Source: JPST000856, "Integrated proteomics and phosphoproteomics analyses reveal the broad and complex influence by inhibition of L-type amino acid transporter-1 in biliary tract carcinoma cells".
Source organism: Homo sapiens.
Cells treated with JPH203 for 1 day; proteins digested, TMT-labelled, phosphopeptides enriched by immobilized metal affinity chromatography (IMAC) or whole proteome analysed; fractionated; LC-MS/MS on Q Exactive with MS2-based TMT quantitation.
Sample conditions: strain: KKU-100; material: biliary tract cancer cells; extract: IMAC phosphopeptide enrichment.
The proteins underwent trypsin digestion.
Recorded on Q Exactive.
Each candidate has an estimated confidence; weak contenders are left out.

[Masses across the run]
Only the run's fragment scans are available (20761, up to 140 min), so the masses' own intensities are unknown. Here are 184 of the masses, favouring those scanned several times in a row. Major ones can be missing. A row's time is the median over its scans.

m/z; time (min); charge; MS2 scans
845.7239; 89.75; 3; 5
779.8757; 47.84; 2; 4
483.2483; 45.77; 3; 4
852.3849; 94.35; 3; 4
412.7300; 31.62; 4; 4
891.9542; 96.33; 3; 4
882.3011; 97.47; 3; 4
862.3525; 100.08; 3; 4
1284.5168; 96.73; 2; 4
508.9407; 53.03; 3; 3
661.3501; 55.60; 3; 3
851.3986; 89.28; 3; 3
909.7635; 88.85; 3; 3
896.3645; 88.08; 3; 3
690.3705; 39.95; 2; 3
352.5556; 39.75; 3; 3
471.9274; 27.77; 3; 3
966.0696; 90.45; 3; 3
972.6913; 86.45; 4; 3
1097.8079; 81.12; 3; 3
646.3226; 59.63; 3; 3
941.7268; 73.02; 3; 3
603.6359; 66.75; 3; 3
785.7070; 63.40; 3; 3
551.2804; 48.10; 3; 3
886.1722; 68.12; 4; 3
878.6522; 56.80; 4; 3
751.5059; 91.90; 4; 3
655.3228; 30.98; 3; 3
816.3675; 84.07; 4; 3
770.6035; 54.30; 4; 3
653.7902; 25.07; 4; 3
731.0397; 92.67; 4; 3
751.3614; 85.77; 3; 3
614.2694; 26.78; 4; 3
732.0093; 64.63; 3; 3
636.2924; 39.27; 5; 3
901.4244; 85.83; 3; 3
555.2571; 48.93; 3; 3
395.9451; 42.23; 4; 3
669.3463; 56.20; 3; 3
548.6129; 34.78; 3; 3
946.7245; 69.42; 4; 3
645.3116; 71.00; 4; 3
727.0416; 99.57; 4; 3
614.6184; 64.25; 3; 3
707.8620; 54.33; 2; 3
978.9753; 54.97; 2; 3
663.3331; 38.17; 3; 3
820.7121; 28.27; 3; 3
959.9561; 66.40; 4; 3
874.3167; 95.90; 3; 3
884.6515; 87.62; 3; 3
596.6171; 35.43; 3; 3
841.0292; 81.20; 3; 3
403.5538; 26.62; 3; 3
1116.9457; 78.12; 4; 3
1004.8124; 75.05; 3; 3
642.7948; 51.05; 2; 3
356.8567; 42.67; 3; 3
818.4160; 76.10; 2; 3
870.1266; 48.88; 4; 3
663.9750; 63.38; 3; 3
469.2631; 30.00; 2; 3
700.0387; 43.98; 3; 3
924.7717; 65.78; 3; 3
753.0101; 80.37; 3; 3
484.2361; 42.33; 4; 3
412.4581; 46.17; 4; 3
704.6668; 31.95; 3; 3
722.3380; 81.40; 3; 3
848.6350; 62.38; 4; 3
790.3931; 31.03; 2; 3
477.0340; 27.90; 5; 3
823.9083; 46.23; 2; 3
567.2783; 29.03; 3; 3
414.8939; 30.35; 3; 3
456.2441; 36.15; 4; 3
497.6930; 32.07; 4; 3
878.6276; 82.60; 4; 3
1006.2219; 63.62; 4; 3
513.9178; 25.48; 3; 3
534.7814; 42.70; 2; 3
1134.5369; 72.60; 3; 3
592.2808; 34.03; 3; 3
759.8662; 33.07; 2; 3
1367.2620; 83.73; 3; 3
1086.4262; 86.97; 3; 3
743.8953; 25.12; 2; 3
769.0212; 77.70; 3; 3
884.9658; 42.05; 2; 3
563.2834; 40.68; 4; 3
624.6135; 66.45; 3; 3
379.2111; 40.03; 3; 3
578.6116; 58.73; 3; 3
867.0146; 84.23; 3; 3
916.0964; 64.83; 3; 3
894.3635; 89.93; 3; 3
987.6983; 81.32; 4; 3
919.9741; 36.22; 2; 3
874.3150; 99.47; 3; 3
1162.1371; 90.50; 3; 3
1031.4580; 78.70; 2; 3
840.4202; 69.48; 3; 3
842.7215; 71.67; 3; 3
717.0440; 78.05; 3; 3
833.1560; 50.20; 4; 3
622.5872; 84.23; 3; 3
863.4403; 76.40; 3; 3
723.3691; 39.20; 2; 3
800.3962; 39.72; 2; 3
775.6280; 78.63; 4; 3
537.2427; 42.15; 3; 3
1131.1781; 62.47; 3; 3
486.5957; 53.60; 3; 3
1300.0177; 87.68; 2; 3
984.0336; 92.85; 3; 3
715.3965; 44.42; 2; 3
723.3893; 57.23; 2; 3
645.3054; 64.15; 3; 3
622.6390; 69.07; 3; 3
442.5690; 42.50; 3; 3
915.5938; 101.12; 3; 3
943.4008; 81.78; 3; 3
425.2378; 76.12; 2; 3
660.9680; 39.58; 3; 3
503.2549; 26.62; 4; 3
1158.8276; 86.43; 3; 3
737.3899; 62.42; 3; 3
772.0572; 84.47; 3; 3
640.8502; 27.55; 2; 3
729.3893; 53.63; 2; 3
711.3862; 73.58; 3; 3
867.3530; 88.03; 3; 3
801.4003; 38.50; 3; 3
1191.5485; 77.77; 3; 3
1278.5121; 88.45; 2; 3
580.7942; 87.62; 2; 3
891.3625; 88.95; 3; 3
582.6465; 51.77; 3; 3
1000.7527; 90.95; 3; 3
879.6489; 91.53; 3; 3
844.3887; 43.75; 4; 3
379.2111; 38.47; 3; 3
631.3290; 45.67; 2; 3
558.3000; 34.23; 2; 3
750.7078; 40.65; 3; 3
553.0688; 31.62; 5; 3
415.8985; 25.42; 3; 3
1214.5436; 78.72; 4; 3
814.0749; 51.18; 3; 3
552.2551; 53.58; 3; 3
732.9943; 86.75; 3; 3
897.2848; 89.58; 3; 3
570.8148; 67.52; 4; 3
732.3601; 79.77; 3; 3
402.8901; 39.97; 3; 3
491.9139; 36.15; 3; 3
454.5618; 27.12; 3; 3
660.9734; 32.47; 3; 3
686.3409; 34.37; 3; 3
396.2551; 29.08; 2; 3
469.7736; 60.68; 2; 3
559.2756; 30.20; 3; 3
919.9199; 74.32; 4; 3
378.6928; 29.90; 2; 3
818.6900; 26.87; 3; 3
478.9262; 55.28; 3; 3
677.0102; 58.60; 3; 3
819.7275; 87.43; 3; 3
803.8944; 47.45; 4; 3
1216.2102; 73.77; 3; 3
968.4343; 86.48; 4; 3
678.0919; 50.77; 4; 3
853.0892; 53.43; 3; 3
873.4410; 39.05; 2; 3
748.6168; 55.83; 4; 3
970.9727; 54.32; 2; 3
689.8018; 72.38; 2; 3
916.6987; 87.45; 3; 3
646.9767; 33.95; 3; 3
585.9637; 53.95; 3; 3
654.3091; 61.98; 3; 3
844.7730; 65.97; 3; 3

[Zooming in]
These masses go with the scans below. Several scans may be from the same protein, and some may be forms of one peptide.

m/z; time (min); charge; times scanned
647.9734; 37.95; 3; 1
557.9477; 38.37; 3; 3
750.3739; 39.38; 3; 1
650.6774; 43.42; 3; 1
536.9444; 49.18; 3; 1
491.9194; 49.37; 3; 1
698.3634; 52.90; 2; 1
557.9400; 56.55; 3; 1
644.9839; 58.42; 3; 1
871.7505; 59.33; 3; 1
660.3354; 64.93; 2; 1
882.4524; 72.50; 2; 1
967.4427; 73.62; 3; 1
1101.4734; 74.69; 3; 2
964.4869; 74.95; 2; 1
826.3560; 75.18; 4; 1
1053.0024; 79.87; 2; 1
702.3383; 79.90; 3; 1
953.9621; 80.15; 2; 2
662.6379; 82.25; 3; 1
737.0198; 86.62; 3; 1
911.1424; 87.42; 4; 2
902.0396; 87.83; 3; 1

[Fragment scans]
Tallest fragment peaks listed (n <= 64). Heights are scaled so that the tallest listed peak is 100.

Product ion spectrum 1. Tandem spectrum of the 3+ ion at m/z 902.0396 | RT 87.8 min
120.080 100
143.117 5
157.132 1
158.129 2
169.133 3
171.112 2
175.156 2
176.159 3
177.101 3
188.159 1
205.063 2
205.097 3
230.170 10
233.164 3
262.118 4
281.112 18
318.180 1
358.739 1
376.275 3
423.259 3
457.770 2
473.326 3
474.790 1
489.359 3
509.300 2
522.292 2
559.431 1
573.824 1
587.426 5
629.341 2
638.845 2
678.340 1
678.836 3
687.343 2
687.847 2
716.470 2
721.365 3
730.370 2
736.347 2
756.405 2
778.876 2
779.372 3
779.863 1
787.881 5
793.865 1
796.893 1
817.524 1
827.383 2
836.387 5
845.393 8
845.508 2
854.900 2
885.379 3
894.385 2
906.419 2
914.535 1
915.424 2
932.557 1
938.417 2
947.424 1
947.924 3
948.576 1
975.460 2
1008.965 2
Putative peptide: no peptide assigned

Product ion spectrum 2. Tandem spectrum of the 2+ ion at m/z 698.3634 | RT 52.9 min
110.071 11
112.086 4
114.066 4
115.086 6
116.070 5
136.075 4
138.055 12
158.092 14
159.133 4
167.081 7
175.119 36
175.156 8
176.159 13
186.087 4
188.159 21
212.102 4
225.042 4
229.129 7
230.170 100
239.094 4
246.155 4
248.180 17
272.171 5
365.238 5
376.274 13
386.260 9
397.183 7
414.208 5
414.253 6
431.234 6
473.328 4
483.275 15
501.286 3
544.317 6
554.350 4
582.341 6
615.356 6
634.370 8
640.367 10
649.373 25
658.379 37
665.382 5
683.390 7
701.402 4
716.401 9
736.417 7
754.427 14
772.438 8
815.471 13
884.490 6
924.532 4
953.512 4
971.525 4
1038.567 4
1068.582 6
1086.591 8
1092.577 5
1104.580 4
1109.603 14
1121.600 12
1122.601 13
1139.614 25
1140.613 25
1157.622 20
Putative peptide: (tmt)-PSS(ph)VTALGQAR
Estimated confidence: 0.99
From: Sodium-independent sulfate anion transporter (SLC26A11, Q86WA9)
Ions assigned: 175.119 -> y1 +R; 246.155 -> y2 +A; 431.234 -> y4 +GQ; 544.317 -> y5 +L; 615.356 -> y6 +A; 716.401 -> y7 +T; 815.471 -> y8 +V; 414.253 -> b2 +(tmt)-PS; 158.092 -> y1-NH3; 229.129 -> y2-NH3; 414.208 -> y4-NH3; 884.490 -> y9-H3PO4; 971.525 -> y10-H3PO4; 483.275 -> b3-H3PO4; 582.341 -> b4-H3PO4; 683.390 -> b5-H3PO4; 754.427 -> b6-H3PO4; 924.532 -> b8-H3PO4; 386.260 -> a2; 649.373 -> precursor-H3PO4 2+; 112.086 -> Imm-R-NH3; 230.170 -> tag ion

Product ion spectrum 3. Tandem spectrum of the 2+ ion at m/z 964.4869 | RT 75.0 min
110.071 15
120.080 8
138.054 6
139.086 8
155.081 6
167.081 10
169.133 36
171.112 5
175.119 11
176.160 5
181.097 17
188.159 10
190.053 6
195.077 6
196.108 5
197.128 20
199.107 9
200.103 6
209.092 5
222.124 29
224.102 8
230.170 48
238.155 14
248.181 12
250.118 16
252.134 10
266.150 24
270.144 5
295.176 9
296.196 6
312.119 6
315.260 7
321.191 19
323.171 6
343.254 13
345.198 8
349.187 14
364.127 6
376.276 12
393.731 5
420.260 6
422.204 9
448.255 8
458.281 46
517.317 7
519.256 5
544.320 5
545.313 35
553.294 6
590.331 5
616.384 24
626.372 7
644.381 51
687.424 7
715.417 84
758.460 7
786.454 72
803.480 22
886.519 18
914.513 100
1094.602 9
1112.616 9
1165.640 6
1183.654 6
Putative peptide: (tmt)-IDSVAAQPTATS(ph)PVVY
Estimated confidence: 0.55
Other possibilities: (tmt)-IDSVAAQPTATSPVVY(ph) (0.40)
Localization is not certain.
From: Nuclear pore complex protein Nup153 (NUP153, P49790)
Ions assigned for the first candidate: 343.254 -> b1 +(tmt)-I; 458.281 -> b2 +D; 545.313 -> b3 +S; 644.381 -> b4 +V; 715.417 -> b5 +A; 786.454 -> b6 +A; 914.513 -> b7 +Q; 1112.616 -> b9 +PT; 1183.654 -> b10 +A; 626.372 -> b4-H2O; 1094.602 -> b9-H2O; 1165.640 -> b10-H2O; 315.260 -> a1; 517.317 -> a3; 616.384 -> a4; 687.424 -> a5; 758.460 -> a6; 886.519 -> a7; 169.133 -> internal PV-CO; 171.112 -> internal VA; 181.097 -> internal PT-H2O; 197.128 -> internal PV; 199.107 -> internal PT; 200.103 -> internal AQ; 252.134 -> internal PTA-H2O; 270.144 -> internal PTA; 296.196 -> internal PVV; 364.127 -> internal S(ph)PV; 230.170 -> tag ion

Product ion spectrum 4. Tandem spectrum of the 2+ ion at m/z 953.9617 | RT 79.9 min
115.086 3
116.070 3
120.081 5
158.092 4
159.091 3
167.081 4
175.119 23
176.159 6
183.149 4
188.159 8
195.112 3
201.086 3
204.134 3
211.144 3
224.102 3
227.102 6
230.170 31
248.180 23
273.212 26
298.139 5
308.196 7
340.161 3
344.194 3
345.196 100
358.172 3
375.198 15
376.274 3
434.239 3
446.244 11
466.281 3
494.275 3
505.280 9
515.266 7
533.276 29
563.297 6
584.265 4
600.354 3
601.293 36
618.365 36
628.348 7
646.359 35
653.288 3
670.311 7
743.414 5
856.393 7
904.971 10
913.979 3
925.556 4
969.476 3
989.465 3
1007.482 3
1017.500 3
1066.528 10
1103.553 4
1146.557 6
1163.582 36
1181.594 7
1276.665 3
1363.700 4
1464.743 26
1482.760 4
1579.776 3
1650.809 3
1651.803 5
Putative peptide: (tmt)-NTSLPPLWS(ph)PEAER at M+1
Estimated confidence: 0.75
From: Nuclear pore complex protein Nup153 (NUP153, P49790), if the peptide is right
Ions assigned: 175.119 -> y1 +R; 375.198 -> y3 +AE; 601.293 -> y5 +PE; 158.092 -> y1-NH3; 358.172 -> y3-NH3; 584.265 -> y5-NH3; 670.311 -> y6-H3PO4; 856.393 -> y7-H3PO4; 969.476 -> y8-H3PO4; 1066.528 -> y9-H3PO4; 1163.582 -> y10-H3PO4; 1276.665 -> y11-H3PO4; 1363.700 -> y12-H3PO4; 1464.743 -> y13-H3PO4; 515.266 -> b3-NH3; 628.348 -> b4-NH3; 298.139 -> internal PEA; 308.196 -> internal LPP; 494.275 -> internal PPLW; 159.091 -> Imm-W; 230.170 -> tag ion

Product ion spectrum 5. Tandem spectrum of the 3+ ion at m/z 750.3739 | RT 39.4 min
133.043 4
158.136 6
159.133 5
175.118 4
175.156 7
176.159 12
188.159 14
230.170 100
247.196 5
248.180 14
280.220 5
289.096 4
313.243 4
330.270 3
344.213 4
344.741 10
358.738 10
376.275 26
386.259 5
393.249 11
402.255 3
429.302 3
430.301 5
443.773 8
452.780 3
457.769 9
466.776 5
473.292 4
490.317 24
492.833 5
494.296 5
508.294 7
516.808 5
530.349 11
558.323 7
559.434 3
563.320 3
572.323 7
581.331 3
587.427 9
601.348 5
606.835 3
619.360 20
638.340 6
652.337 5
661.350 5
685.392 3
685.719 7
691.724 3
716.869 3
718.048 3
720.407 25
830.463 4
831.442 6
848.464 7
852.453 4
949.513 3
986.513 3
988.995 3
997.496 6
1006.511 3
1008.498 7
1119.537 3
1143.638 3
Putative peptide: (tmt)-K(tmt)ES(ph)ETQC(cam)QTENK(tmt)
Estimated confidence: 0.75
Other possibilities: (tmt)-K(tmt)ESET(ph)QC(cam)QTENK(tmt) (0.25)
Localization is not certain.
From: Eukaryotic translation initiation factor 2-alpha kinase 3 (EIF2AK3, Q9NZJ5)
Ions assigned for the first candidate: 376.275 -> y1 +K(tmt); 490.317 -> y2 +N; 619.360 -> y3 +E; 720.407 -> y4 +T; 848.464 -> y5 +Q; 1008.498 -> y6 +C(cam); 587.427 -> b1 +(tmt)-K(tmt); 358.738 -> b2 2+ +E; 473.292 -> y2-NH3; 601.348 -> y3-H2O; 830.463 -> y5-H2O; 831.442 -> y5-NH3; 1119.537 -> y7-NH3; 393.249 -> b3-H3PO4 2+; 457.769 -> b4-H3PO4 2+; 508.294 -> b5-H3PO4 2+; 1143.638 -> b6-H3PO4; 572.323 -> b6-H3PO4 2+; 652.337 -> b7-H3PO4 2+; 559.434 -> a1; 133.043 -> Imm-C(cam); 230.170 -> tag ion

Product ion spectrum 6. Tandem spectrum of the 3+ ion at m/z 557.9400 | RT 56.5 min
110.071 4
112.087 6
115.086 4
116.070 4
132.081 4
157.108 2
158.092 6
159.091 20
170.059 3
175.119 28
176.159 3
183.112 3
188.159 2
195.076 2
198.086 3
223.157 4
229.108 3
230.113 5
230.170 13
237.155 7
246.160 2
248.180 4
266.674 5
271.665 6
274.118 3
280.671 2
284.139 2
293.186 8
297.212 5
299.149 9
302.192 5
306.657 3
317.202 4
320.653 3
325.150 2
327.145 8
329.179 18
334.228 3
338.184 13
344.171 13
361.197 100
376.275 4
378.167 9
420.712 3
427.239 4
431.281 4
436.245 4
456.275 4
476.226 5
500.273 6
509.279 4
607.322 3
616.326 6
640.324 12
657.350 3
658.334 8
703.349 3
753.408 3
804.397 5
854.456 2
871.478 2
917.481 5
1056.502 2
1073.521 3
Putative peptide: (tmt)-SRS(ph)DITQVDWR
Estimated confidence: 0.99
From: Pleckstrin homology domain-containing family M member 3 (PLEKHM3, Q6ZWE6)
Ions assigned: 175.119 -> y1 +R; 361.197 -> y2 +W; 476.226 -> y3 +D; 703.349 -> y5 +QV; 804.397 -> y6 +T; 917.481 -> y7 +I; 317.202 -> b1 +(tmt)-S; 237.155 -> b2 2+ +R; 320.653 -> b3 2+ +S(ph); 378.167 -> b4 2+ +D; 157.108 -> y1-H2O; 158.092 -> y1-NH3; 344.171 -> y2-NH3; 456.275 -> b2-NH3; 271.665 -> b3-H3PO4 2+; 657.350 -> b4-H3PO4; 329.179 -> b4-H3PO4 2+; 871.478 -> b6-H3PO4; 436.245 -> b6-H3PO4 2+; 500.273 -> b7-H3PO4 2+; 607.322 -> b9-H3PO4 2+; 230.113 -> internal TQ; 112.087 -> Imm-R-NH3; 159.091 -> Imm-W; 230.170 -> tag ion

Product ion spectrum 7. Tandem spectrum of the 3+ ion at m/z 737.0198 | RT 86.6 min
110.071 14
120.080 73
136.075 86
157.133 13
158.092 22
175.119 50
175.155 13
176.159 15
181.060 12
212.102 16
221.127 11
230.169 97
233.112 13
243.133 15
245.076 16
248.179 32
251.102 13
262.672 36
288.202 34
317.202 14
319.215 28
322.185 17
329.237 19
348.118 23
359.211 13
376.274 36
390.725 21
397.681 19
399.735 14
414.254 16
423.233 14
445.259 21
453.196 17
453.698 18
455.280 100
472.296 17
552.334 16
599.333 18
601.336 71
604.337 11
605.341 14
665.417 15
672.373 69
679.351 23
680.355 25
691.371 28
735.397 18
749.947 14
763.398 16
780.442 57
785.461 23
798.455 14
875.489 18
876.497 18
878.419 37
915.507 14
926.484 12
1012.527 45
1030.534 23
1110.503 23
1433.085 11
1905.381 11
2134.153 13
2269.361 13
Putative peptide: (tmt)-EIEAIES(ph)DSFVQQTFR at M+1
Estimated confidence: 0.95
From: Serine/Arginine-related protein 53 (RSRC1, Q96IZ7)
Ions assigned: 175.119 -> y1 +R; 322.185 -> y2 +F; 423.233 -> y3 +T; 679.351 -> y5 +QQ; 1012.527 -> y8 +SFV; 359.211 -> b1 +(tmt)-E; 472.296 -> b2 +I; 601.336 -> b3 +E; 672.373 -> b4 +A; 785.461 -> b5 +I; 158.092 -> y1-NH3; 120.080 -> Imm-F; 230.169 -> tag ion; 680.355 -> y5 M+1

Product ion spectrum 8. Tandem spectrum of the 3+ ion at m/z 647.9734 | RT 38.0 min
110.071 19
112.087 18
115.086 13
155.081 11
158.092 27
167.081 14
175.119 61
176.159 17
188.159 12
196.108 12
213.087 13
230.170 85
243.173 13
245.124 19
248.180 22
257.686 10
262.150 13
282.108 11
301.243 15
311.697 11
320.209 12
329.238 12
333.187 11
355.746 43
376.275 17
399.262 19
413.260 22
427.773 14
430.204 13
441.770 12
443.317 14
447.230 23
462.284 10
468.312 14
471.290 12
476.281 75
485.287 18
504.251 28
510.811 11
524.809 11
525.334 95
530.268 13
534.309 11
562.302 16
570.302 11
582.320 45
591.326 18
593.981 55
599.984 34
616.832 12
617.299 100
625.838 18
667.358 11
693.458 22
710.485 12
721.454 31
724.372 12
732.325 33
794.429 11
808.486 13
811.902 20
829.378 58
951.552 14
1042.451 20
Putative peptide: (tmt)-VRGPVSGS(ph)PDSM(ox)NASR
Estimated confidence: 0.90
Other possibilities: (tmt)-VRGPVSGSPDS(ph)M(ox)NASR (0.10)
Localization is not certain.
From: Inhibitor of nuclear factor kappa-B kinase subunit beta (IKBKB, O14920)
Ions assigned for the first candidate: 175.119 -> y1 +R; 262.150 -> y2 +S; 333.187 -> y3 +A; 447.230 -> y4 +N; 329.238 -> b1 +(tmt)-V; 243.173 -> b2 2+ +R; 320.209 -> b4 2+ +GP; 413.260 -> b6 2+ +VS; 441.770 -> b7 2+ +G; 158.092 -> y1-NH3; 245.124 -> y2-NH3; 430.204 -> y4-NH3; 530.268 -> y5-CH4SO; 617.299 -> y6-CH4SO; 732.325 -> y7-CH4SO; 829.378 -> y8-CH4SO; 468.312 -> b2-NH3; 525.334 -> b3-NH3; 311.697 -> b4-NH3 2+; 721.454 -> b5-NH3; 808.486 -> b6-NH3; 951.552 -> b8-H3PO4; 476.281 -> b8-H3PO4 2+; 524.809 -> b9-H3PO4 2+; 582.320 -> b10-H3PO4 2+; 625.838 -> b11-H3PO4 2+; 301.243 -> a1; 112.087 -> Imm-R-NH3; 230.170 -> tag ion

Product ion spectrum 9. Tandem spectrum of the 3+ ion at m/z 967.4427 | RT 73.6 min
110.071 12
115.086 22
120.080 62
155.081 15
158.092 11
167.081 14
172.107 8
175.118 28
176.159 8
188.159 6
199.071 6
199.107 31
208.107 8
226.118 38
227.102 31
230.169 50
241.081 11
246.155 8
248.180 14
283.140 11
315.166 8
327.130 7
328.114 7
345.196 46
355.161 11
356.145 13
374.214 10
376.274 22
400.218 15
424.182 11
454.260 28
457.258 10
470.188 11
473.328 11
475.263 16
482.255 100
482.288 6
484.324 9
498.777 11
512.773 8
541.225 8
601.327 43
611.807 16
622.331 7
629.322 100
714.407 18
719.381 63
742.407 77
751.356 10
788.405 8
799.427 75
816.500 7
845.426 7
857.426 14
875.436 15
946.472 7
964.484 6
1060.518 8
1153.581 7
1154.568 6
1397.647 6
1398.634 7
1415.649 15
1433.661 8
Putative peptide: (tmt)-DHFLGPQESFPEENASS(ph)PFTQAR
Estimated confidence: 0.90
From: Protein unc-13 homolog B (UNC13B, O14795)
Ions assigned: 175.118 -> y1 +R; 246.155 -> y2 +A; 374.214 -> y3 +Q; 475.263 -> y4 +T; 622.331 -> y5 +F; 719.381 -> y6 +P; 345.196 -> b1 +(tmt)-D; 482.255 -> b2 +H; 629.322 -> b3 +F; 315.166 -> b3 2+; 742.407 -> b4 +L; 799.427 -> b5 +G; 400.218 -> b5 2+; 512.773 -> b7 2+ +PQ; 1153.581 -> b8 +E; 158.092 -> y1-NH3; 788.405 -> y7-H3PO4; 875.436 -> y8-H3PO4; 946.472 -> y9-H3PO4; 1060.518 -> y10-H3PO4; 1415.649 -> y13-H3PO4; 611.807 -> b9-H2O 2+; 454.260 -> a2; 601.327 -> a3; 714.407 -> a4; 155.081 -> internal GP; 199.107 -> internal PE-CO; 226.118 -> internal PQ; 227.102 -> internal PE; 283.140 -> internal GPQ; 355.161 -> internal PQE; 356.145 -> internal PEE; 470.188 -> internal PEEN; 541.225 -> internal PEENA; 110.071 -> Imm-H; 120.080 -> Imm-F; 230.169 -> tag ion

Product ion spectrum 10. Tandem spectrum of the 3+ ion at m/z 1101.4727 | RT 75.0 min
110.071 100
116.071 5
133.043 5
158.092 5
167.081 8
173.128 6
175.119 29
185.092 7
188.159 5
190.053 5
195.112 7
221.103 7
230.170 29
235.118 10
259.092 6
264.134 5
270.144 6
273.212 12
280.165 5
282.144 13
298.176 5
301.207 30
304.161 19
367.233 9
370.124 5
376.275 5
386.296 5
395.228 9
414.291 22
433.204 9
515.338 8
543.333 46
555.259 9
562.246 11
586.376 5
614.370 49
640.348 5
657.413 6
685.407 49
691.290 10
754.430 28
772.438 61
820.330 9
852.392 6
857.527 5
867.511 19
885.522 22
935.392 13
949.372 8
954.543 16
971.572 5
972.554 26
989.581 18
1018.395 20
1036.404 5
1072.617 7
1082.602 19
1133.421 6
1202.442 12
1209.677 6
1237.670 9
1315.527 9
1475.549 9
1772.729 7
Putative peptide: (tmt)-ALEAASLSQHPPSLC(cam)IS(ph)DS(ph)EEEEEER
Estimated confidence: 0.65
Other possibilities: (tmt)-ALEAASLSQHPPS(ph)LC(cam)ISDS(ph)EEEEEER (0.25); (tmt)-ALEAASLSQHPPS(ph)LC(cam)IS(ph)DSEEEEEER (0.05)
Localization is not certain.
From: Ribosomal RNA-processing protein 8 (RRP8, O43159)
Ions assigned for the first candidate: 175.119 -> y1 +R; 304.161 -> y2 +E; 433.204 -> y3 +E; 562.246 -> y4 +E; 691.290 -> y5 +E; 820.330 -> y6 +E; 949.372 -> y7 +E; 301.207 -> b1 +(tmt)-A; 414.291 -> b2 +L; 543.333 -> b3 +E; 614.370 -> b4 +A; 685.407 -> b5 +A; 772.438 -> b6 +S; 885.522 -> b7 +L; 972.554 -> b8 +S; 1237.670 -> b10 +QH; 158.092 -> y1-NH3; 1018.395 -> y8-H3PO4; 1133.421 -> y9-H3PO4; 754.430 -> b6-H2O; 867.511 -> b7-H2O; 954.543 -> b8-H2O; 1082.602 -> b9-H2O; 273.212 -> a1; 386.296 -> a2; 515.338 -> a3; 586.376 -> a4; 657.413 -> a5; 857.527 -> a7; 1209.677 -> a10; 167.081 -> internal PS-H2O; 185.092 -> internal PS; 195.112 -> internal PP; 235.118 -> internal HP; 259.092 -> internal EE; 264.134 -> internal PPS-H2O; 280.165 -> internal PSL-H2O; 282.144 -> internal PPS; 298.176 -> internal PSL; 395.228 -> internal PPSL; 555.259 -> internal PPSLC(cam); 110.071 -> Imm-H; 133.043 -> Imm-C(cam); 230.170 -> tag ion

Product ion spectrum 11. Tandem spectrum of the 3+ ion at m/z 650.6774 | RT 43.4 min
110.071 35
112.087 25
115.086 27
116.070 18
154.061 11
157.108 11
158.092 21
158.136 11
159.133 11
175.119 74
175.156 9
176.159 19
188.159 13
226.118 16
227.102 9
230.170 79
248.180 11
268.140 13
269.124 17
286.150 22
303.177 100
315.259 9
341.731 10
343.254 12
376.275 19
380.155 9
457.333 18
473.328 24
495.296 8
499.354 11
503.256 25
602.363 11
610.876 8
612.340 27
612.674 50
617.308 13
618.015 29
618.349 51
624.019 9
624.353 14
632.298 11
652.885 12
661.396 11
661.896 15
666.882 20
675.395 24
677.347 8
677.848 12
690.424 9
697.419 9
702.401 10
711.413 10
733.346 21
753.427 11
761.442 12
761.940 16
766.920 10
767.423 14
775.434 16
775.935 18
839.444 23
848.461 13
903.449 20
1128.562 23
Putative peptide: (tmt)-LRS(ph)RPQGLTEAEQR
Estimated confidence: 0.99
From: Isoform 4 of Nuclear factor NF-kappa-B p100 subunit (NFKB2, Q00653-4) (or a close relative)
Ions assigned: 175.119 -> y1 +R; 303.177 -> y2 +Q; 503.256 -> y4 +AE; 632.298 -> y5 +E; 733.346 -> y6 +T; 903.449 -> y8 +GL; 1128.562 -> y10 +PQ; 343.254 -> b1 +(tmt)-L; 499.354 -> b2 +R; 157.108 -> y1-H2O; 158.092 -> y1-NH3; 286.150 -> y2-NH3; 677.347 -> y12-H3PO4 2+; 610.876 -> b9-H3PO4 2+; 675.395 -> b10-H3PO4 2+; 775.434 -> b12-H3PO4 2+; 315.259 -> a1; 618.015 -> precursor-H3PO4 3+; 112.087 -> Imm-R-NH3; 230.170 -> tag ion; 618.349 -> precursor-H3PO4 3+ M+1; 677.848 -> y12-H3PO4 2+ M+1; 775.935 -> b12-H3PO4 2+ M+1

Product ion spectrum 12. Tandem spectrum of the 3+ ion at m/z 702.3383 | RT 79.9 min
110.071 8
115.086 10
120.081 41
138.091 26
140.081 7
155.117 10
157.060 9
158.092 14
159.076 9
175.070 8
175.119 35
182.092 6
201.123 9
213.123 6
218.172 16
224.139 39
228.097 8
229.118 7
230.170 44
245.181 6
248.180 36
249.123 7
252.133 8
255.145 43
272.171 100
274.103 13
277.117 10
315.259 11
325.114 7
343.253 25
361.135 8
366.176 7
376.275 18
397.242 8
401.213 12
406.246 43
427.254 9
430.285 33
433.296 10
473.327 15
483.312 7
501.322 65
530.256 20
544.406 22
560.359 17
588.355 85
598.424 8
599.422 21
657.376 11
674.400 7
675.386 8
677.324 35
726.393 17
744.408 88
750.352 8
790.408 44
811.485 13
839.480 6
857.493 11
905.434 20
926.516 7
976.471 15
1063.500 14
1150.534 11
Putative peptide: (tmt)-LSASSS(ph)ISSADLFEEPR
Estimated confidence: 0.85
Other possibilities: (tmt)-LSASSSIS(ph)SADLFEEPR (0.05); (tmt)-LSASS(ph)SISSADLFEEPR (0.05)
Localization is not certain.
From: ADP-ribosylation factor GTPase-activating protein 3 (ARFGAP3, Q9NP61)
Ions assigned for the first candidate: 175.119 -> y1 +R; 272.171 -> y2 +P; 401.213 -> y3 +E; 530.256 -> y4 +E; 677.324 -> y5 +F; 790.408 -> y6 +L; 905.434 -> y7 +D; 976.471 -> y8 +A; 1063.500 -> y9 +S; 1150.534 -> y10 +S; 343.253 -> b1 +(tmt)-L; 430.285 -> b2 +S; 501.322 -> b3 +A; 588.355 -> b4 +S; 675.386 -> b5 +S; 158.092 -> y1-NH3; 255.145 -> y2-NH3; 483.312 -> b3-H2O; 657.376 -> b5-H2O; 744.408 -> b6-H3PO4; 857.493 -> b7-H3PO4; 315.259 -> a1; 473.327 -> a3; 560.359 -> a4; 157.060 -> internal SS-H2O; 159.076 -> internal SA; 175.070 -> internal SS; 201.123 -> internal IS; 229.118 -> internal DL; 249.123 -> internal FE-CO; 274.103 -> internal SAD; 277.117 -> internal FE; 361.135 -> internal SSAD; 120.081 -> Imm-F; 230.170 -> tag ion

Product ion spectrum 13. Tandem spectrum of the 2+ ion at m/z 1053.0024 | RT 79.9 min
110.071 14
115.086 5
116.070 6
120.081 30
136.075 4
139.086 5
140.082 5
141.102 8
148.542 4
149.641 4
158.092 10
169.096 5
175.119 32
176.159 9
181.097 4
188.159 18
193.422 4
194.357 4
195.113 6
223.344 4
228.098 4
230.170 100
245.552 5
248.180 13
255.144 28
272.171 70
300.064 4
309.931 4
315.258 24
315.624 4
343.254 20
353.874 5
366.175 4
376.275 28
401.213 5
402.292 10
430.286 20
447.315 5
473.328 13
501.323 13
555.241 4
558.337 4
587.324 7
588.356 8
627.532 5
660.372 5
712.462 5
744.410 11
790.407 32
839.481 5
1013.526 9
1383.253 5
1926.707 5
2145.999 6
Putative peptide: (tmt)-LSASS(ph)SISSADLFEEPR
Estimated confidence: 0.35
Other possibilities: (tmt)-LSASSS(ph)ISSADLFEEPR (0.35); (tmt)-LSASSSIS(ph)SADLFEEPR (0.15); (tmt)-LSASSSISS(ph)ADLFEEPR (0.15)
Localization is not certain.
From: ADP-ribosylation factor GTPase-activating protein 3 (ARFGAP3, Q9NP61)
Ions assigned for the first candidate: 175.119 -> y1 +R; 272.171 -> y2 +P; 401.213 -> y3 +E; 790.407 -> y6 +LFE; 343.254 -> b1 +(tmt)-L; 430.286 -> b2 +S; 501.323 -> b3 +A; 588.356 -> b4 +S; 158.092 -> y1-NH3; 255.144 -> y2-NH3; 744.410 -> b6-H3PO4; 315.258 -> a1; 402.292 -> a2; 473.328 -> a3; 120.081 -> Imm-F; 230.170 -> tag ion

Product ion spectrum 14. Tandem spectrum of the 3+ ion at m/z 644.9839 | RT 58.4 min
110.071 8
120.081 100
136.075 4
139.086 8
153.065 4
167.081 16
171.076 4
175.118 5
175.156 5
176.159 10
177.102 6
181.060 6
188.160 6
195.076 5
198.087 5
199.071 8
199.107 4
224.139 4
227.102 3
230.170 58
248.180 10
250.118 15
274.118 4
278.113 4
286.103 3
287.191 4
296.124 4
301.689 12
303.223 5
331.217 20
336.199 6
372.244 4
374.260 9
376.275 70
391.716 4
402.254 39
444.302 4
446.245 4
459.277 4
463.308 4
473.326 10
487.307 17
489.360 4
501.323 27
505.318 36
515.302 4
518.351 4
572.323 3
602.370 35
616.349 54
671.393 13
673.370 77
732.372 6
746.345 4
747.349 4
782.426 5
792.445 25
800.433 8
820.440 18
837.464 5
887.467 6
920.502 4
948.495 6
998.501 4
Putative peptide: (tmt)-TAVDGFQSES(ph)PEK(tmt)
Estimated confidence: 0.98
From: Chromodomain Y-like protein (CDYL, Q9Y232)
Ions assigned: 376.275 -> y1 +K(tmt); 505.318 -> y2 +E; 602.370 -> y3 +P; 301.689 -> y3 2+; 331.217 -> b1 +(tmt)-T; 402.254 -> b2 +A; 501.323 -> b3 +V; 616.349 -> b4 +D; 673.370 -> b5 +G; 820.440 -> b6 +F; 948.495 -> b7 +Q; 487.307 -> y2-H2O; 671.393 -> y4-H3PO4; 336.199 -> y4-H3PO4 2+; 800.433 -> y5-H3PO4; 887.467 -> y6-H3PO4; 303.223 -> a1; 374.260 -> a2; 473.326 -> a3; 792.445 -> a6; 920.502 -> a7; 199.107 -> internal PE-CO; 227.102 -> internal PE; 120.081 -> Imm-F; 230.170 -> tag ion

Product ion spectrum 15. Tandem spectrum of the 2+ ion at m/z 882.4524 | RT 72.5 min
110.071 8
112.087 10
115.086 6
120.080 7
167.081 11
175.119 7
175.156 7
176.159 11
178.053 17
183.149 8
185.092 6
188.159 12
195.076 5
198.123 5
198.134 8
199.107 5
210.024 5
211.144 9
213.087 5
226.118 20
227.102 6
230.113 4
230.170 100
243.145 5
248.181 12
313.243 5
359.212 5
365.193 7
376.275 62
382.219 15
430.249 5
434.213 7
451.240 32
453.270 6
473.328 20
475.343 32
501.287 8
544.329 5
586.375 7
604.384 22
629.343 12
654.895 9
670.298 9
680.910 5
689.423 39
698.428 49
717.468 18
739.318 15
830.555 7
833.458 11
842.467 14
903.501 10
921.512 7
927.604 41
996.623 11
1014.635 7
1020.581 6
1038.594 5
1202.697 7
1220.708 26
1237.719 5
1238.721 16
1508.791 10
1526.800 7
Putative peptide: (ac)-MDPQRS(ph)PLLEVK(tmt)
Estimated confidence: 0.99
From: Kinesin-like protein KIFC1 (KIFC1, Q9BW19)
Ions assigned: 376.275 -> y1 +K(tmt); 475.343 -> y2 +V; 604.384 -> y3 +E; 717.468 -> y4 +L; 830.555 -> y5 +L; 927.604 -> y6 +P; 670.298 -> b5; 586.375 -> y3-H2O; 996.623 -> y7-H3PO4; 689.423 -> y10-H3PO4 2+; 739.318 -> b6-H3PO4; 833.458 -> precursor-H3PO4 2+; 382.219 -> internal PQR; 453.270 -> internal PLLE; 112.087 -> Imm-R-NH3; 230.170 -> tag ion

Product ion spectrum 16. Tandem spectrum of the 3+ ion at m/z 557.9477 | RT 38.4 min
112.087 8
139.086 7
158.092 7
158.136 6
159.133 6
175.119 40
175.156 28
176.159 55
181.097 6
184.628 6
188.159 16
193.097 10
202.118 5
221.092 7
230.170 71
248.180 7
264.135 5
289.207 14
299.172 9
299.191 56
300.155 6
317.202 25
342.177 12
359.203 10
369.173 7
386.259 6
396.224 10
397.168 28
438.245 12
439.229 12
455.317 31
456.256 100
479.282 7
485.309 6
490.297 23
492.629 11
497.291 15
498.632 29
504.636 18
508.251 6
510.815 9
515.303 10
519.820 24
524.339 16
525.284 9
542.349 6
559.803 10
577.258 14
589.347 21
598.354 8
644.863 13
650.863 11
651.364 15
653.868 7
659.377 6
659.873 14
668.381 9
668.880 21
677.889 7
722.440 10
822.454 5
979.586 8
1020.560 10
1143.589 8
Putative peptide: (tmt)-S(ph)PTPK(tmt)S(ph)PPSR
Estimated confidence: 0.98
From: Alpha-parvin (PARVA, Q9NVD7)
Ions assigned: 175.119 -> y1 +R; 359.203 -> y3 +PS; 456.256 -> y4 +P; 397.168 -> b1 +(tmt)-S(ph); 158.092 -> y1-NH3; 342.177 -> y3-NH3; 438.245 -> y4-H2O; 439.229 -> y4-NH3; 979.586 -> y7-H3PO4; 490.297 -> y7-H3PO4 2+; 589.347 -> y9-H3PO4 2+; 497.291 -> b3-H3PO4; 577.258 -> b3-H2O; 559.803 -> b6-H3PO4 2+; 369.173 -> a1; 112.087 -> Imm-R-NH3; 230.170 -> tag ion

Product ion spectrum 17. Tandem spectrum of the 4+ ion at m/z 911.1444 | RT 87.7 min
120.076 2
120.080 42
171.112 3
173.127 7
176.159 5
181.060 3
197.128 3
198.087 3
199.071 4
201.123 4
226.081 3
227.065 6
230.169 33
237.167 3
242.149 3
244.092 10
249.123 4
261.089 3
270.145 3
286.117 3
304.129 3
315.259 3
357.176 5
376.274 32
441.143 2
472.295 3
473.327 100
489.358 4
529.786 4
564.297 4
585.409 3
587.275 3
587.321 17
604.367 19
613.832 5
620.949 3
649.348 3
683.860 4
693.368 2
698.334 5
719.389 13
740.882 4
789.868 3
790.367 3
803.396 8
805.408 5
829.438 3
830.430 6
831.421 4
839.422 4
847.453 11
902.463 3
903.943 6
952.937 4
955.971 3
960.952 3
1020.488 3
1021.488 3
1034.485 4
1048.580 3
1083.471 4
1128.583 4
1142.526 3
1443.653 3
Putative peptide: not identified

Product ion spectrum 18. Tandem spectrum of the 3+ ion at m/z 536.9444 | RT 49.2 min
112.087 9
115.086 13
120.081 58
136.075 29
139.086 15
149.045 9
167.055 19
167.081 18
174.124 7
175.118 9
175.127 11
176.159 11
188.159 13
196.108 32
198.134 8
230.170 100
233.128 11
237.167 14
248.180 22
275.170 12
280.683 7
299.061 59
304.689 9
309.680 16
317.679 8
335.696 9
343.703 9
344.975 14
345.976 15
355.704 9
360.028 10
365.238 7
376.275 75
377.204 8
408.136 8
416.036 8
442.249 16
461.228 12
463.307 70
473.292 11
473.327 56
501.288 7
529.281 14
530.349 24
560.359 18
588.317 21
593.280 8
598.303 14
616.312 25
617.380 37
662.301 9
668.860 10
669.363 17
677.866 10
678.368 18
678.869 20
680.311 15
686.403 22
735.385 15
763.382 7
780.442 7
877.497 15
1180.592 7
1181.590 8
Putative peptide: (tmt)-LSGSNHS(ph)GSPK(tmt)
Estimated confidence: 0.65
From: Heparan sulfate glucosamine 3-O-sulfotransferase 2 (HS3ST2, Q9Y278), if the peptide is right
Ions assigned: 376.275 -> y1 +K(tmt); 473.327 -> y2 +P; 237.167 -> y2 2+; 560.359 -> y3 +S; 280.683 -> y3 2+; 617.380 -> y4 +G; 686.403 -> y5-H3PO4; 343.703 -> y5-H3PO4 2+; 230.170 -> tag ion

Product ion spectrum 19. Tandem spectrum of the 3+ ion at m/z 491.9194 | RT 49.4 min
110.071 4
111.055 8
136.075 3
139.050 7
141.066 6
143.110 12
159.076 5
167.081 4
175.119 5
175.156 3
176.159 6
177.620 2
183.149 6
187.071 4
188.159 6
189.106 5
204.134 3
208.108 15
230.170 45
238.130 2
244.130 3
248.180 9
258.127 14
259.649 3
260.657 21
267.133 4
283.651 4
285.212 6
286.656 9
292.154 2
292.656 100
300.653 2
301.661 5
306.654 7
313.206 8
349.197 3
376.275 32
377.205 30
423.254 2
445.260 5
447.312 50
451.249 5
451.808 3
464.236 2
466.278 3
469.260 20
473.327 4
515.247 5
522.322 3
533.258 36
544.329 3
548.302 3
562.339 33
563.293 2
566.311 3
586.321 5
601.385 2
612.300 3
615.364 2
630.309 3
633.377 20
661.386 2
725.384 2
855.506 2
Putative peptide: (tmt)-M(ox)SS(ph)PLADAK(tmt)
Estimated confidence: 0.98
From: Nuclear pore complex protein Nup153 (NUP153, P49790)
Ions assigned: 376.275 -> y1 +K(tmt); 447.312 -> y2 +A; 562.339 -> y3 +D; 633.377 -> y4 +A; 377.205 -> b1 +(tmt)-M(ox); 464.236 -> b2 +S; 544.329 -> y3-H2O; 615.364 -> y4-H2O; 533.258 -> b3-H3PO4; 630.309 -> b4-H3PO4; 230.170 -> tag ion

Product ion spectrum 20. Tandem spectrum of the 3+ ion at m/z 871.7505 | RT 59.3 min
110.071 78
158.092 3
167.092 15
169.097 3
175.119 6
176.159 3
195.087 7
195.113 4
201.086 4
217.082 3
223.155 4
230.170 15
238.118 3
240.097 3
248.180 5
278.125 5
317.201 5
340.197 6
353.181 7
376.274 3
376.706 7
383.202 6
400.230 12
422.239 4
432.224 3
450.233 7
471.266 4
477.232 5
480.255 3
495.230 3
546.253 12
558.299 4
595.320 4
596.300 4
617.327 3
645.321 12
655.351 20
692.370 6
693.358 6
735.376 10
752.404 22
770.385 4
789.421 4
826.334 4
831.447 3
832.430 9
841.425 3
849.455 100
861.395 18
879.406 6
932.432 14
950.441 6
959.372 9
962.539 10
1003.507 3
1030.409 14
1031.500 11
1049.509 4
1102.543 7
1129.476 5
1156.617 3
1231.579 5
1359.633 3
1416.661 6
Putative peptide: (tmt)-SC(cam)S(ph)VTDAVAEQGHLPPPSAPAGR
Estimated confidence: 0.98
From: E3 ubiquitin-protein ligase NEDD4-like (NEDD4L, Q96PU5)
Ions assigned: 175.119 -> y1 +R; 400.230 -> y4 +PAG; 471.266 -> y5 +A; 558.299 -> y6 +S; 655.351 -> y7 +P; 752.404 -> y8 +P; 376.706 -> y8 2+; 849.455 -> y9 +P; 962.539 -> y10 +L; 1156.617 -> y12 +GH; 317.201 -> b1 +(tmt)-S; 477.232 -> b2 +C(cam); 959.372 -> b6; 1030.409 -> b7 +A; 1129.476 -> b8 +V; 158.092 -> y1-NH3; 383.202 -> y4-NH3; 735.376 -> y8-NH3; 831.447 -> y9-H2O; 832.430 -> y9-NH3; 546.253 -> b3-H3PO4; 645.321 -> b4-H3PO4; 826.334 -> b5-H2O; 861.395 -> b6-H3PO4; 932.432 -> b7-H3PO4; 1031.500 -> b8-H3PO4; 1102.543 -> b9-H3PO4; 1231.579 -> b10-H3PO4; 1359.633 -> b11-H3PO4; 1416.661 -> b12-H3PO4; 167.092 -> internal GH-CO; 169.097 -> internal AP; 195.087 -> internal GH; 195.113 -> internal PP; 201.086 -> internal AE; 217.082 -> internal TD; 353.181 -> internal PPSA; 450.233 -> internal PPPSA; 110.071 -> Imm-H; 230.170 -> tag ion

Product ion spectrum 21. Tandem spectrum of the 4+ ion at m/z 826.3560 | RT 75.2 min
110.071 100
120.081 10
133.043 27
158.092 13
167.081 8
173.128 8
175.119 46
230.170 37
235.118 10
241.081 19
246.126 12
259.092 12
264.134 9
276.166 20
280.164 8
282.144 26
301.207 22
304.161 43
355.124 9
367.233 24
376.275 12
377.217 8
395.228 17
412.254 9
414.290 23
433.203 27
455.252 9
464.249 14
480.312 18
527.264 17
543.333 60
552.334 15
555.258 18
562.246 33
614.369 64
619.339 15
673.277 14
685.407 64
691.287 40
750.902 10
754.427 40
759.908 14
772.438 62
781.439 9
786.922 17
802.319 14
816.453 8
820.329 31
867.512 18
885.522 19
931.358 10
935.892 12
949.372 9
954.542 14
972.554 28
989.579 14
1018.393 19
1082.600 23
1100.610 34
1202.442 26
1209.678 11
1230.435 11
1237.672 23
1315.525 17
Putative peptide: (tmt)-ALEAASLSQHPPSLC(cam)IS(ph)DS(ph)EEEEEER
Estimated confidence: 0.95
From: Ribosomal RNA-processing protein 8 (RRP8, O43159)
Ions assigned: 175.119 -> y1 +R; 304.161 -> y2 +E; 433.203 -> y3 +E; 562.246 -> y4 +E; 691.287 -> y5 +E; 820.329 -> y6 +E; 949.372 -> y7 +E; 301.207 -> b1 +(tmt)-A; 414.290 -> b2 +L; 543.333 -> b3 +E; 614.369 -> b4 +A; 685.407 -> b5 +A; 772.438 -> b6 +S; 885.522 -> b7 +L; 972.554 -> b8 +S; 1100.610 -> b9 +Q; 1237.672 -> b10 +H; 619.339 -> b10 2+; 759.908 -> b13 2+ +PPS; 816.453 -> b14 2+ +L; 158.092 -> y1-NH3; 673.277 -> y5-H2O; 802.319 -> y6-H2O; 931.358 -> y7-H2O; 1018.393 -> y8-H3PO4; 754.427 -> b6-H2O; 867.512 -> b7-H2O; 954.542 -> b8-H2O; 1082.600 -> b9-H2O; 750.902 -> b13-H2O 2+; 1209.678 -> a10; 235.118 -> internal HP; 241.081 -> internal EE-H2O; 259.092 -> internal EE; 264.134 -> internal PPS-H2O; 282.144 -> internal PPS; 395.228 -> internal PPSL; 555.258 -> internal PPSLC(cam); 110.071 -> Imm-H; 133.043 -> Imm-C(cam); 230.170 -> tag ion

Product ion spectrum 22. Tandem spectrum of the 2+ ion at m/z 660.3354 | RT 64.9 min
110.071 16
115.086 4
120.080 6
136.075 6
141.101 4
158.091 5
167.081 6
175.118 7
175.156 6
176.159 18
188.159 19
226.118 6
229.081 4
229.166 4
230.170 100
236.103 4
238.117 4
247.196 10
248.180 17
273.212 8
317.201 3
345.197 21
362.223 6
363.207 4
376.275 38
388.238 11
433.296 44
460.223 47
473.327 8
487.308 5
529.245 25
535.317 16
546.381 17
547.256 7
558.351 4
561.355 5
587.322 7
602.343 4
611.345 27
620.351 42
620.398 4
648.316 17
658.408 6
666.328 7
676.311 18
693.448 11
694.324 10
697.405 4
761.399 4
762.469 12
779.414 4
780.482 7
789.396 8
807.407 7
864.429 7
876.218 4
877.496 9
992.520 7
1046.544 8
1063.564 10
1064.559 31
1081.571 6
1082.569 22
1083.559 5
Putative peptide: (tmt)-DDS(ph)FLGK(tmt)
Estimated confidence: 0.99
From: Alpha-parvin (PARVA, Q9NVD7)
Ions assigned: 376.275 -> y1 +K(tmt); 433.296 -> y2 +G; 546.381 -> y3 +L; 693.448 -> y4 +F; 345.197 -> b1 +(tmt)-D; 460.223 -> b2 +D; 762.469 -> y5-H3PO4; 877.496 -> y6-H3PO4; 529.245 -> b3-H3PO4; 676.311 -> b4-H3PO4; 789.396 -> b5-H3PO4; 317.201 -> a1; 611.345 -> precursor-H3PO4 2+; 120.080 -> Imm-F; 230.170 -> tag ion

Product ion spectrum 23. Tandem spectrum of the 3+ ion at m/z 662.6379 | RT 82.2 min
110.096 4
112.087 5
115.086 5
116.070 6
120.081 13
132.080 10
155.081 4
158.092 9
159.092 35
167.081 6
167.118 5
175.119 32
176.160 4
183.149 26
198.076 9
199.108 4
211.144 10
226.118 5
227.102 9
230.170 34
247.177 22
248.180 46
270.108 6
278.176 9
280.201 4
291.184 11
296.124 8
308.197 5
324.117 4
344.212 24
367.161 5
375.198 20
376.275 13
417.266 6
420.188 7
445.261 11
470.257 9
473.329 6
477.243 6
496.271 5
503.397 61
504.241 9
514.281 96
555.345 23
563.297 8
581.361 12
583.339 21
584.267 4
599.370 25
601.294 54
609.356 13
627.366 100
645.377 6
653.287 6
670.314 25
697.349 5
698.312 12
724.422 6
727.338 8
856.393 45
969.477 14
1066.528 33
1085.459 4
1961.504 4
Putative peptide: (tmt)-NTS(ph)LPPLWS(ph)PEAER
Estimated confidence: 0.98
From: Nuclear pore complex protein Nup153 (NUP153, P49790)
Ions assigned: 175.119 -> y1 +R; 375.198 -> y3 +AE; 504.241 -> y4 +E; 601.294 -> y5 +P; 344.212 -> b1 +(tmt)-N; 445.261 -> b2 +T; 158.092 -> y1-NH3; 670.314 -> y6-H3PO4; 856.393 -> y7-H3PO4; 969.477 -> y8-H3PO4; 1066.528 -> y9-H3PO4; 514.281 -> b3-H3PO4; 627.366 -> b4-H3PO4; 724.422 -> b5-H3PO4; 417.266 -> a2; 584.267 -> a3; 183.149 -> internal LP-CO; 199.108 -> internal PE-CO; 211.144 -> internal LP; 227.102 -> internal PE; 308.197 -> internal LPP; 112.087 -> Imm-R-NH3; 159.092 -> Imm-W; 230.170 -> tag ion

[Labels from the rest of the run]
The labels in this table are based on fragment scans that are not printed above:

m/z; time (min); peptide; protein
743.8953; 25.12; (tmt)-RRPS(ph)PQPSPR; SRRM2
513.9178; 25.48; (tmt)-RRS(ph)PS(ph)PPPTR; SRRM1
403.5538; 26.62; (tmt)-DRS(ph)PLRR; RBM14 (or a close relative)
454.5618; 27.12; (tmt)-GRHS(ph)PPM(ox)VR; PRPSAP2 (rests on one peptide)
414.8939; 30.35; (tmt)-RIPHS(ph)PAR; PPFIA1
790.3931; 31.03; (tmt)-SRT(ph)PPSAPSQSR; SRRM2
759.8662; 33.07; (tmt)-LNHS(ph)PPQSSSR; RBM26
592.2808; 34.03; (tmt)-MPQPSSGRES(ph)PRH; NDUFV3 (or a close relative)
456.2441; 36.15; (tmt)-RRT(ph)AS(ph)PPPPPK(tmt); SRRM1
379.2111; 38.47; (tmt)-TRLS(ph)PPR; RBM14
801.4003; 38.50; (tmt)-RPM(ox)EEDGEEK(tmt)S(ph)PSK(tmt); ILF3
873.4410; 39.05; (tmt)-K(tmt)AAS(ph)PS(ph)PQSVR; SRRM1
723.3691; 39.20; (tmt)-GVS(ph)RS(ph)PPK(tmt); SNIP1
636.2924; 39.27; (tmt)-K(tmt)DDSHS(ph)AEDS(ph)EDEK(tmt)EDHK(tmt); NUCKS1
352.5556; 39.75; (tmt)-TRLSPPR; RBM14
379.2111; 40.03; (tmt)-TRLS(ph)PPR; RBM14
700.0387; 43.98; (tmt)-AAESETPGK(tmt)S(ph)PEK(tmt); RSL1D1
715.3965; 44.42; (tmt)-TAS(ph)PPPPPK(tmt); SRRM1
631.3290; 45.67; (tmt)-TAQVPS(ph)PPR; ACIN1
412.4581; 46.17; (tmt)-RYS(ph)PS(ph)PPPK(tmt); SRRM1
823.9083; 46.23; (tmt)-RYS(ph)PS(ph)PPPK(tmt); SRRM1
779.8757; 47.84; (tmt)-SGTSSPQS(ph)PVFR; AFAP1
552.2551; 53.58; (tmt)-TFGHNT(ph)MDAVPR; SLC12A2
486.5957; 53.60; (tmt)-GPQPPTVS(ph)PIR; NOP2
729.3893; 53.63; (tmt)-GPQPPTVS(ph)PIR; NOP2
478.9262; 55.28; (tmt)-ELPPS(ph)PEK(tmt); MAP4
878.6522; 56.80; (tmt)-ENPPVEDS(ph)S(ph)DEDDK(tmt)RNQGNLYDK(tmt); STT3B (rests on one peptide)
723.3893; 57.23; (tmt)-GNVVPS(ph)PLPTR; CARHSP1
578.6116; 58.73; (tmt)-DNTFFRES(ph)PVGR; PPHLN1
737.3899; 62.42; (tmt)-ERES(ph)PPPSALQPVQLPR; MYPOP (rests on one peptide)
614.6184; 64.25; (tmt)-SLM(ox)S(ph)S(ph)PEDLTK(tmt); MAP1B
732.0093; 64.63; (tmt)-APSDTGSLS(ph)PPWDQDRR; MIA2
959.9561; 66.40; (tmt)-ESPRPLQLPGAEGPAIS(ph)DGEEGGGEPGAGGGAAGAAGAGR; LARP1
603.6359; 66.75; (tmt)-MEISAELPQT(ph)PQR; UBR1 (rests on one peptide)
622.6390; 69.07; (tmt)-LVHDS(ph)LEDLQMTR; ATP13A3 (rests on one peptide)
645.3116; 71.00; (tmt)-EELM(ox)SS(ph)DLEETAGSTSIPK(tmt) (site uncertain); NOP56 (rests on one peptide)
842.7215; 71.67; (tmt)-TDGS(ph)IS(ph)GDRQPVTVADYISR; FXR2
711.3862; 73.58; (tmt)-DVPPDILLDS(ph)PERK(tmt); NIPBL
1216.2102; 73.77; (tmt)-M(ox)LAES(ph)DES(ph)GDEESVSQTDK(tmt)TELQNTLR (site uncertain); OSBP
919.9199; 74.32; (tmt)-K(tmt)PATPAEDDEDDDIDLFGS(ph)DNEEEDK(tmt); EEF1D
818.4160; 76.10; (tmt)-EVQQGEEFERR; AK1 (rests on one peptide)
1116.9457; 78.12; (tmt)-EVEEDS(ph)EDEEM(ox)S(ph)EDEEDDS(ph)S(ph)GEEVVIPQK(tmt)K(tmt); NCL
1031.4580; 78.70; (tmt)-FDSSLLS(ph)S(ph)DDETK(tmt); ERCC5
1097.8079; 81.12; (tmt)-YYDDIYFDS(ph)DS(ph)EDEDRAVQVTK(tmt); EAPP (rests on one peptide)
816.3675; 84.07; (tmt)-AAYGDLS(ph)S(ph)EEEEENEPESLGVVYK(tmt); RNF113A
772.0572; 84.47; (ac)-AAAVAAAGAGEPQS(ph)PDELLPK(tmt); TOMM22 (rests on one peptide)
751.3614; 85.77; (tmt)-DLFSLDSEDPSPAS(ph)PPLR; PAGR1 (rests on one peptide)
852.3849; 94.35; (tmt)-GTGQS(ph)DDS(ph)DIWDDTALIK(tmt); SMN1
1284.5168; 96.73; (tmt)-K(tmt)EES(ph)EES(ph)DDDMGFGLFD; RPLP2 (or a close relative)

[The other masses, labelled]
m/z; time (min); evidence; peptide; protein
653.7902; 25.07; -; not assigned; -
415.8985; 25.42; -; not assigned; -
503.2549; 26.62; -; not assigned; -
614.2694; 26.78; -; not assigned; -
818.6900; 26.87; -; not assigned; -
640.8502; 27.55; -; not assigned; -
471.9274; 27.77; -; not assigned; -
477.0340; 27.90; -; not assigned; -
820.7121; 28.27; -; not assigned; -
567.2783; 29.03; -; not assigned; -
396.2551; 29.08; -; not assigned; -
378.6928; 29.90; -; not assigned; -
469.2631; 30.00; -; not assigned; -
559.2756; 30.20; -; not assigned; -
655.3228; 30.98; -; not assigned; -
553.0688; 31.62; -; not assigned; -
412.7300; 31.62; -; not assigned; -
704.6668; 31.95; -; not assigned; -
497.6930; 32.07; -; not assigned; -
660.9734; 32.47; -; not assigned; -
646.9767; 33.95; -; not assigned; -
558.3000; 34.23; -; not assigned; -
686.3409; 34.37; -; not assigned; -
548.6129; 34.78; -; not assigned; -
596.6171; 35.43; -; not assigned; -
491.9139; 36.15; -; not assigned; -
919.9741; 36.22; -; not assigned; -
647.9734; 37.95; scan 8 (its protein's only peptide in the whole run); (tmt)-VRGPVSGS(ph)PDSM(ox)NASR (site uncertain); IKBKB (rests on one peptide)
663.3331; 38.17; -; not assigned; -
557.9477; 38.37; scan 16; (tmt)-S(ph)PTPK(tmt)S(ph)PPSR; PARVA
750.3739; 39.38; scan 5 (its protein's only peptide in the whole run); (tmt)-K(tmt)ES(ph)ETQC(cam)QTENK(tmt) (site uncertain); EIF2AK3 (rests on one peptide)
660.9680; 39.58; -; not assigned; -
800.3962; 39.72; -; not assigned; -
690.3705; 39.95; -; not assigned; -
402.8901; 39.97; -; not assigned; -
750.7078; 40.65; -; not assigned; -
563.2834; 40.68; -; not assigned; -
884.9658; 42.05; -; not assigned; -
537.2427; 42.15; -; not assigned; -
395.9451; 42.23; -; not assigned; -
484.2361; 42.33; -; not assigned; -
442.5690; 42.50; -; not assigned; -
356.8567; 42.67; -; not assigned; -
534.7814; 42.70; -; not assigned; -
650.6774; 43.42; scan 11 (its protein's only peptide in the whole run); (tmt)-LRS(ph)RPQGLTEAEQR; NFKB2 (or a close relative) (rests on one peptide)
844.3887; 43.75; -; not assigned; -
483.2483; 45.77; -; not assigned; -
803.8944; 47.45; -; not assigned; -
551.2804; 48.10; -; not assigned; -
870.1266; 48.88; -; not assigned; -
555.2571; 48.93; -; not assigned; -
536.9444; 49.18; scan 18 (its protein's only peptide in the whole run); (tmt)-LSGSNHS(ph)GSPK(tmt) (uncertain); HS3ST2, if the peptide is right (rests on one peptide)
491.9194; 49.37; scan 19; (tmt)-M(ox)SS(ph)PLADAK(tmt); NUP153
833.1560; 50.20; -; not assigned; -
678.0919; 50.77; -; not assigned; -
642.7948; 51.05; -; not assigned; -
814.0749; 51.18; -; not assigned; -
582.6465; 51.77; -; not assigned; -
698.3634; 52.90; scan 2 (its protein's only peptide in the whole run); (tmt)-PSS(ph)VTALGQAR; SLC26A11 (rests on one peptide)
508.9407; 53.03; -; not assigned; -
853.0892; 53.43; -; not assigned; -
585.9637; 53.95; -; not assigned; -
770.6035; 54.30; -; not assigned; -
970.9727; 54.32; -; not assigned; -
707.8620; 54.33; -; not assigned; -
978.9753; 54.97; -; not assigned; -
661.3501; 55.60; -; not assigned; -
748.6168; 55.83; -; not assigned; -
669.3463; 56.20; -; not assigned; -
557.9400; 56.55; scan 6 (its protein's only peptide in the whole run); (tmt)-SRS(ph)DITQVDWR; PLEKHM3 (rests on one peptide)
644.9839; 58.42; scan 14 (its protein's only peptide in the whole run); (tmt)-TAVDGFQSES(ph)PEK(tmt); CDYL (rests on one peptide)
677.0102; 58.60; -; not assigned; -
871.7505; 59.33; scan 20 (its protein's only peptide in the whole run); (tmt)-SC(cam)S(ph)VTDAVAEQGHLPPPSAPAGR; NEDD4L (rests on one peptide)
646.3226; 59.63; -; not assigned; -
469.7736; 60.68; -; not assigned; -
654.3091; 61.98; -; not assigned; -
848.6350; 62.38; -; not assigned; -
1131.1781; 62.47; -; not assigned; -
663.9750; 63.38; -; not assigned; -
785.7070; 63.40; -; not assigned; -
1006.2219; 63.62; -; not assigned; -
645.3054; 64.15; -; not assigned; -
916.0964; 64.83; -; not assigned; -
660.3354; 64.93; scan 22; (tmt)-DDS(ph)FLGK(tmt); PARVA
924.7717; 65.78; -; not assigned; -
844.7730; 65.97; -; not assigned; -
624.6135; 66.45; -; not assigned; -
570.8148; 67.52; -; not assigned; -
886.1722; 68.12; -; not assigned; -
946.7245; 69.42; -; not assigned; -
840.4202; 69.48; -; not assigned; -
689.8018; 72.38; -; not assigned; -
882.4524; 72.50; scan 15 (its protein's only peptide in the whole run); (ac)-MDPQRS(ph)PLLEVK(tmt); KIFC1 (rests on one peptide)
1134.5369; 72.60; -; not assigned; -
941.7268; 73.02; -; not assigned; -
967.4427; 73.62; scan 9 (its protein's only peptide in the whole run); (tmt)-DHFLGPQESFPEENASS(ph)PFTQAR; UNC13B (rests on one peptide)
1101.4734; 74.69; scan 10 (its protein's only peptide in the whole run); (tmt)-ALEAASLSQHPPSLC(cam)IS(ph)DS(ph)EEEEEER (site uncertain); RRP8 (rests on one peptide)
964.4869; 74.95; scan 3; (tmt)-IDSVAAQPTATS(ph)PVVY (site uncertain); NUP153
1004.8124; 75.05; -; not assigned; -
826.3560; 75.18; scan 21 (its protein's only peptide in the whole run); (tmt)-ALEAASLSQHPPSLC(cam)IS(ph)DS(ph)EEEEEER; RRP8 (rests on one peptide)
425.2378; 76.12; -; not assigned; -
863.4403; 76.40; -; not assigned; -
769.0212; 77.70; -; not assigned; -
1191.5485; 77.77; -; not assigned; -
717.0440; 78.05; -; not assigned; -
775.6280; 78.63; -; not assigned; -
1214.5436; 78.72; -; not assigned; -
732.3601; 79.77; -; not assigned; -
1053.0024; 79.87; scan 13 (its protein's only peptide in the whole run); (tmt)-LSASS(ph)SISSADLFEEPR (site uncertain); ARFGAP3 (rests on one peptide)
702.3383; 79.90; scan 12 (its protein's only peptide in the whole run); (tmt)-LSASSS(ph)ISSADLFEEPR (site uncertain); ARFGAP3 (rests on one peptide)
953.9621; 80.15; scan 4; (tmt)-NTSLPPLWS(ph)PEAER at M+1 (uncertain); NUP153, if the peptide is right
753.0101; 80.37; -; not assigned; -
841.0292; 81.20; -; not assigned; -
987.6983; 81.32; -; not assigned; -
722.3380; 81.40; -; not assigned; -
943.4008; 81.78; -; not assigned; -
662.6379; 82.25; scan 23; (tmt)-NTS(ph)LPPLWS(ph)PEAER; NUP153
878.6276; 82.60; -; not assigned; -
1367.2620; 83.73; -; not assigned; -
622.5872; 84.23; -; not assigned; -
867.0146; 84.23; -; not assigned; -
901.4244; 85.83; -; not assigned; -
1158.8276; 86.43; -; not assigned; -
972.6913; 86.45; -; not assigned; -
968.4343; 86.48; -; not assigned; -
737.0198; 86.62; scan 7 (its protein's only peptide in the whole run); (tmt)-EIEAIES(ph)DSFVQQTFR at M+1; RSRC1 (rests on one peptide)
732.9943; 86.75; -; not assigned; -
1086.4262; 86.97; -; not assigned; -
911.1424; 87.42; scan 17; not assigned; -
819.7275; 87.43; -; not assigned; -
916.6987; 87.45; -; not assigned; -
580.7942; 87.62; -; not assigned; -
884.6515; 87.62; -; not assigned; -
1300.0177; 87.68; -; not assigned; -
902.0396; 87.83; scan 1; not assigned; -
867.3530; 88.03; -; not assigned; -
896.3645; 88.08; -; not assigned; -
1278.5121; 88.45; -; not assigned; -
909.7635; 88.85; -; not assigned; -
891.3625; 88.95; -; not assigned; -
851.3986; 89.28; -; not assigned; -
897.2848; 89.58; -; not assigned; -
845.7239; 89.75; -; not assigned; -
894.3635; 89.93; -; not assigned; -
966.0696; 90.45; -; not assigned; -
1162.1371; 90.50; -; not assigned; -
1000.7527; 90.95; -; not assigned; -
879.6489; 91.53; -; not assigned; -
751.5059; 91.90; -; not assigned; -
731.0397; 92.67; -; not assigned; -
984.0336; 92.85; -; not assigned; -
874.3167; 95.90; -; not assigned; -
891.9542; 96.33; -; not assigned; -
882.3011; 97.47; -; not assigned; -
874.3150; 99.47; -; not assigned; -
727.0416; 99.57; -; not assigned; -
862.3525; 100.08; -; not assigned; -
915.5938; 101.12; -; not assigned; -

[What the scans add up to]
- Scans 3, 19 and 23: 3 peptides of Nuclear pore complex protein Nup153 (NUP153, P49790). These scans cover residues 201-214, 318-326 and 622-637 of its 1475 residues. Scan 4 may belong here too.
- Scans 16 and 22: 2 peptides of Alpha-parvin (PARVA, Q9NVD7). These scans cover residues 14-23 and 26-32 of its 372 residues.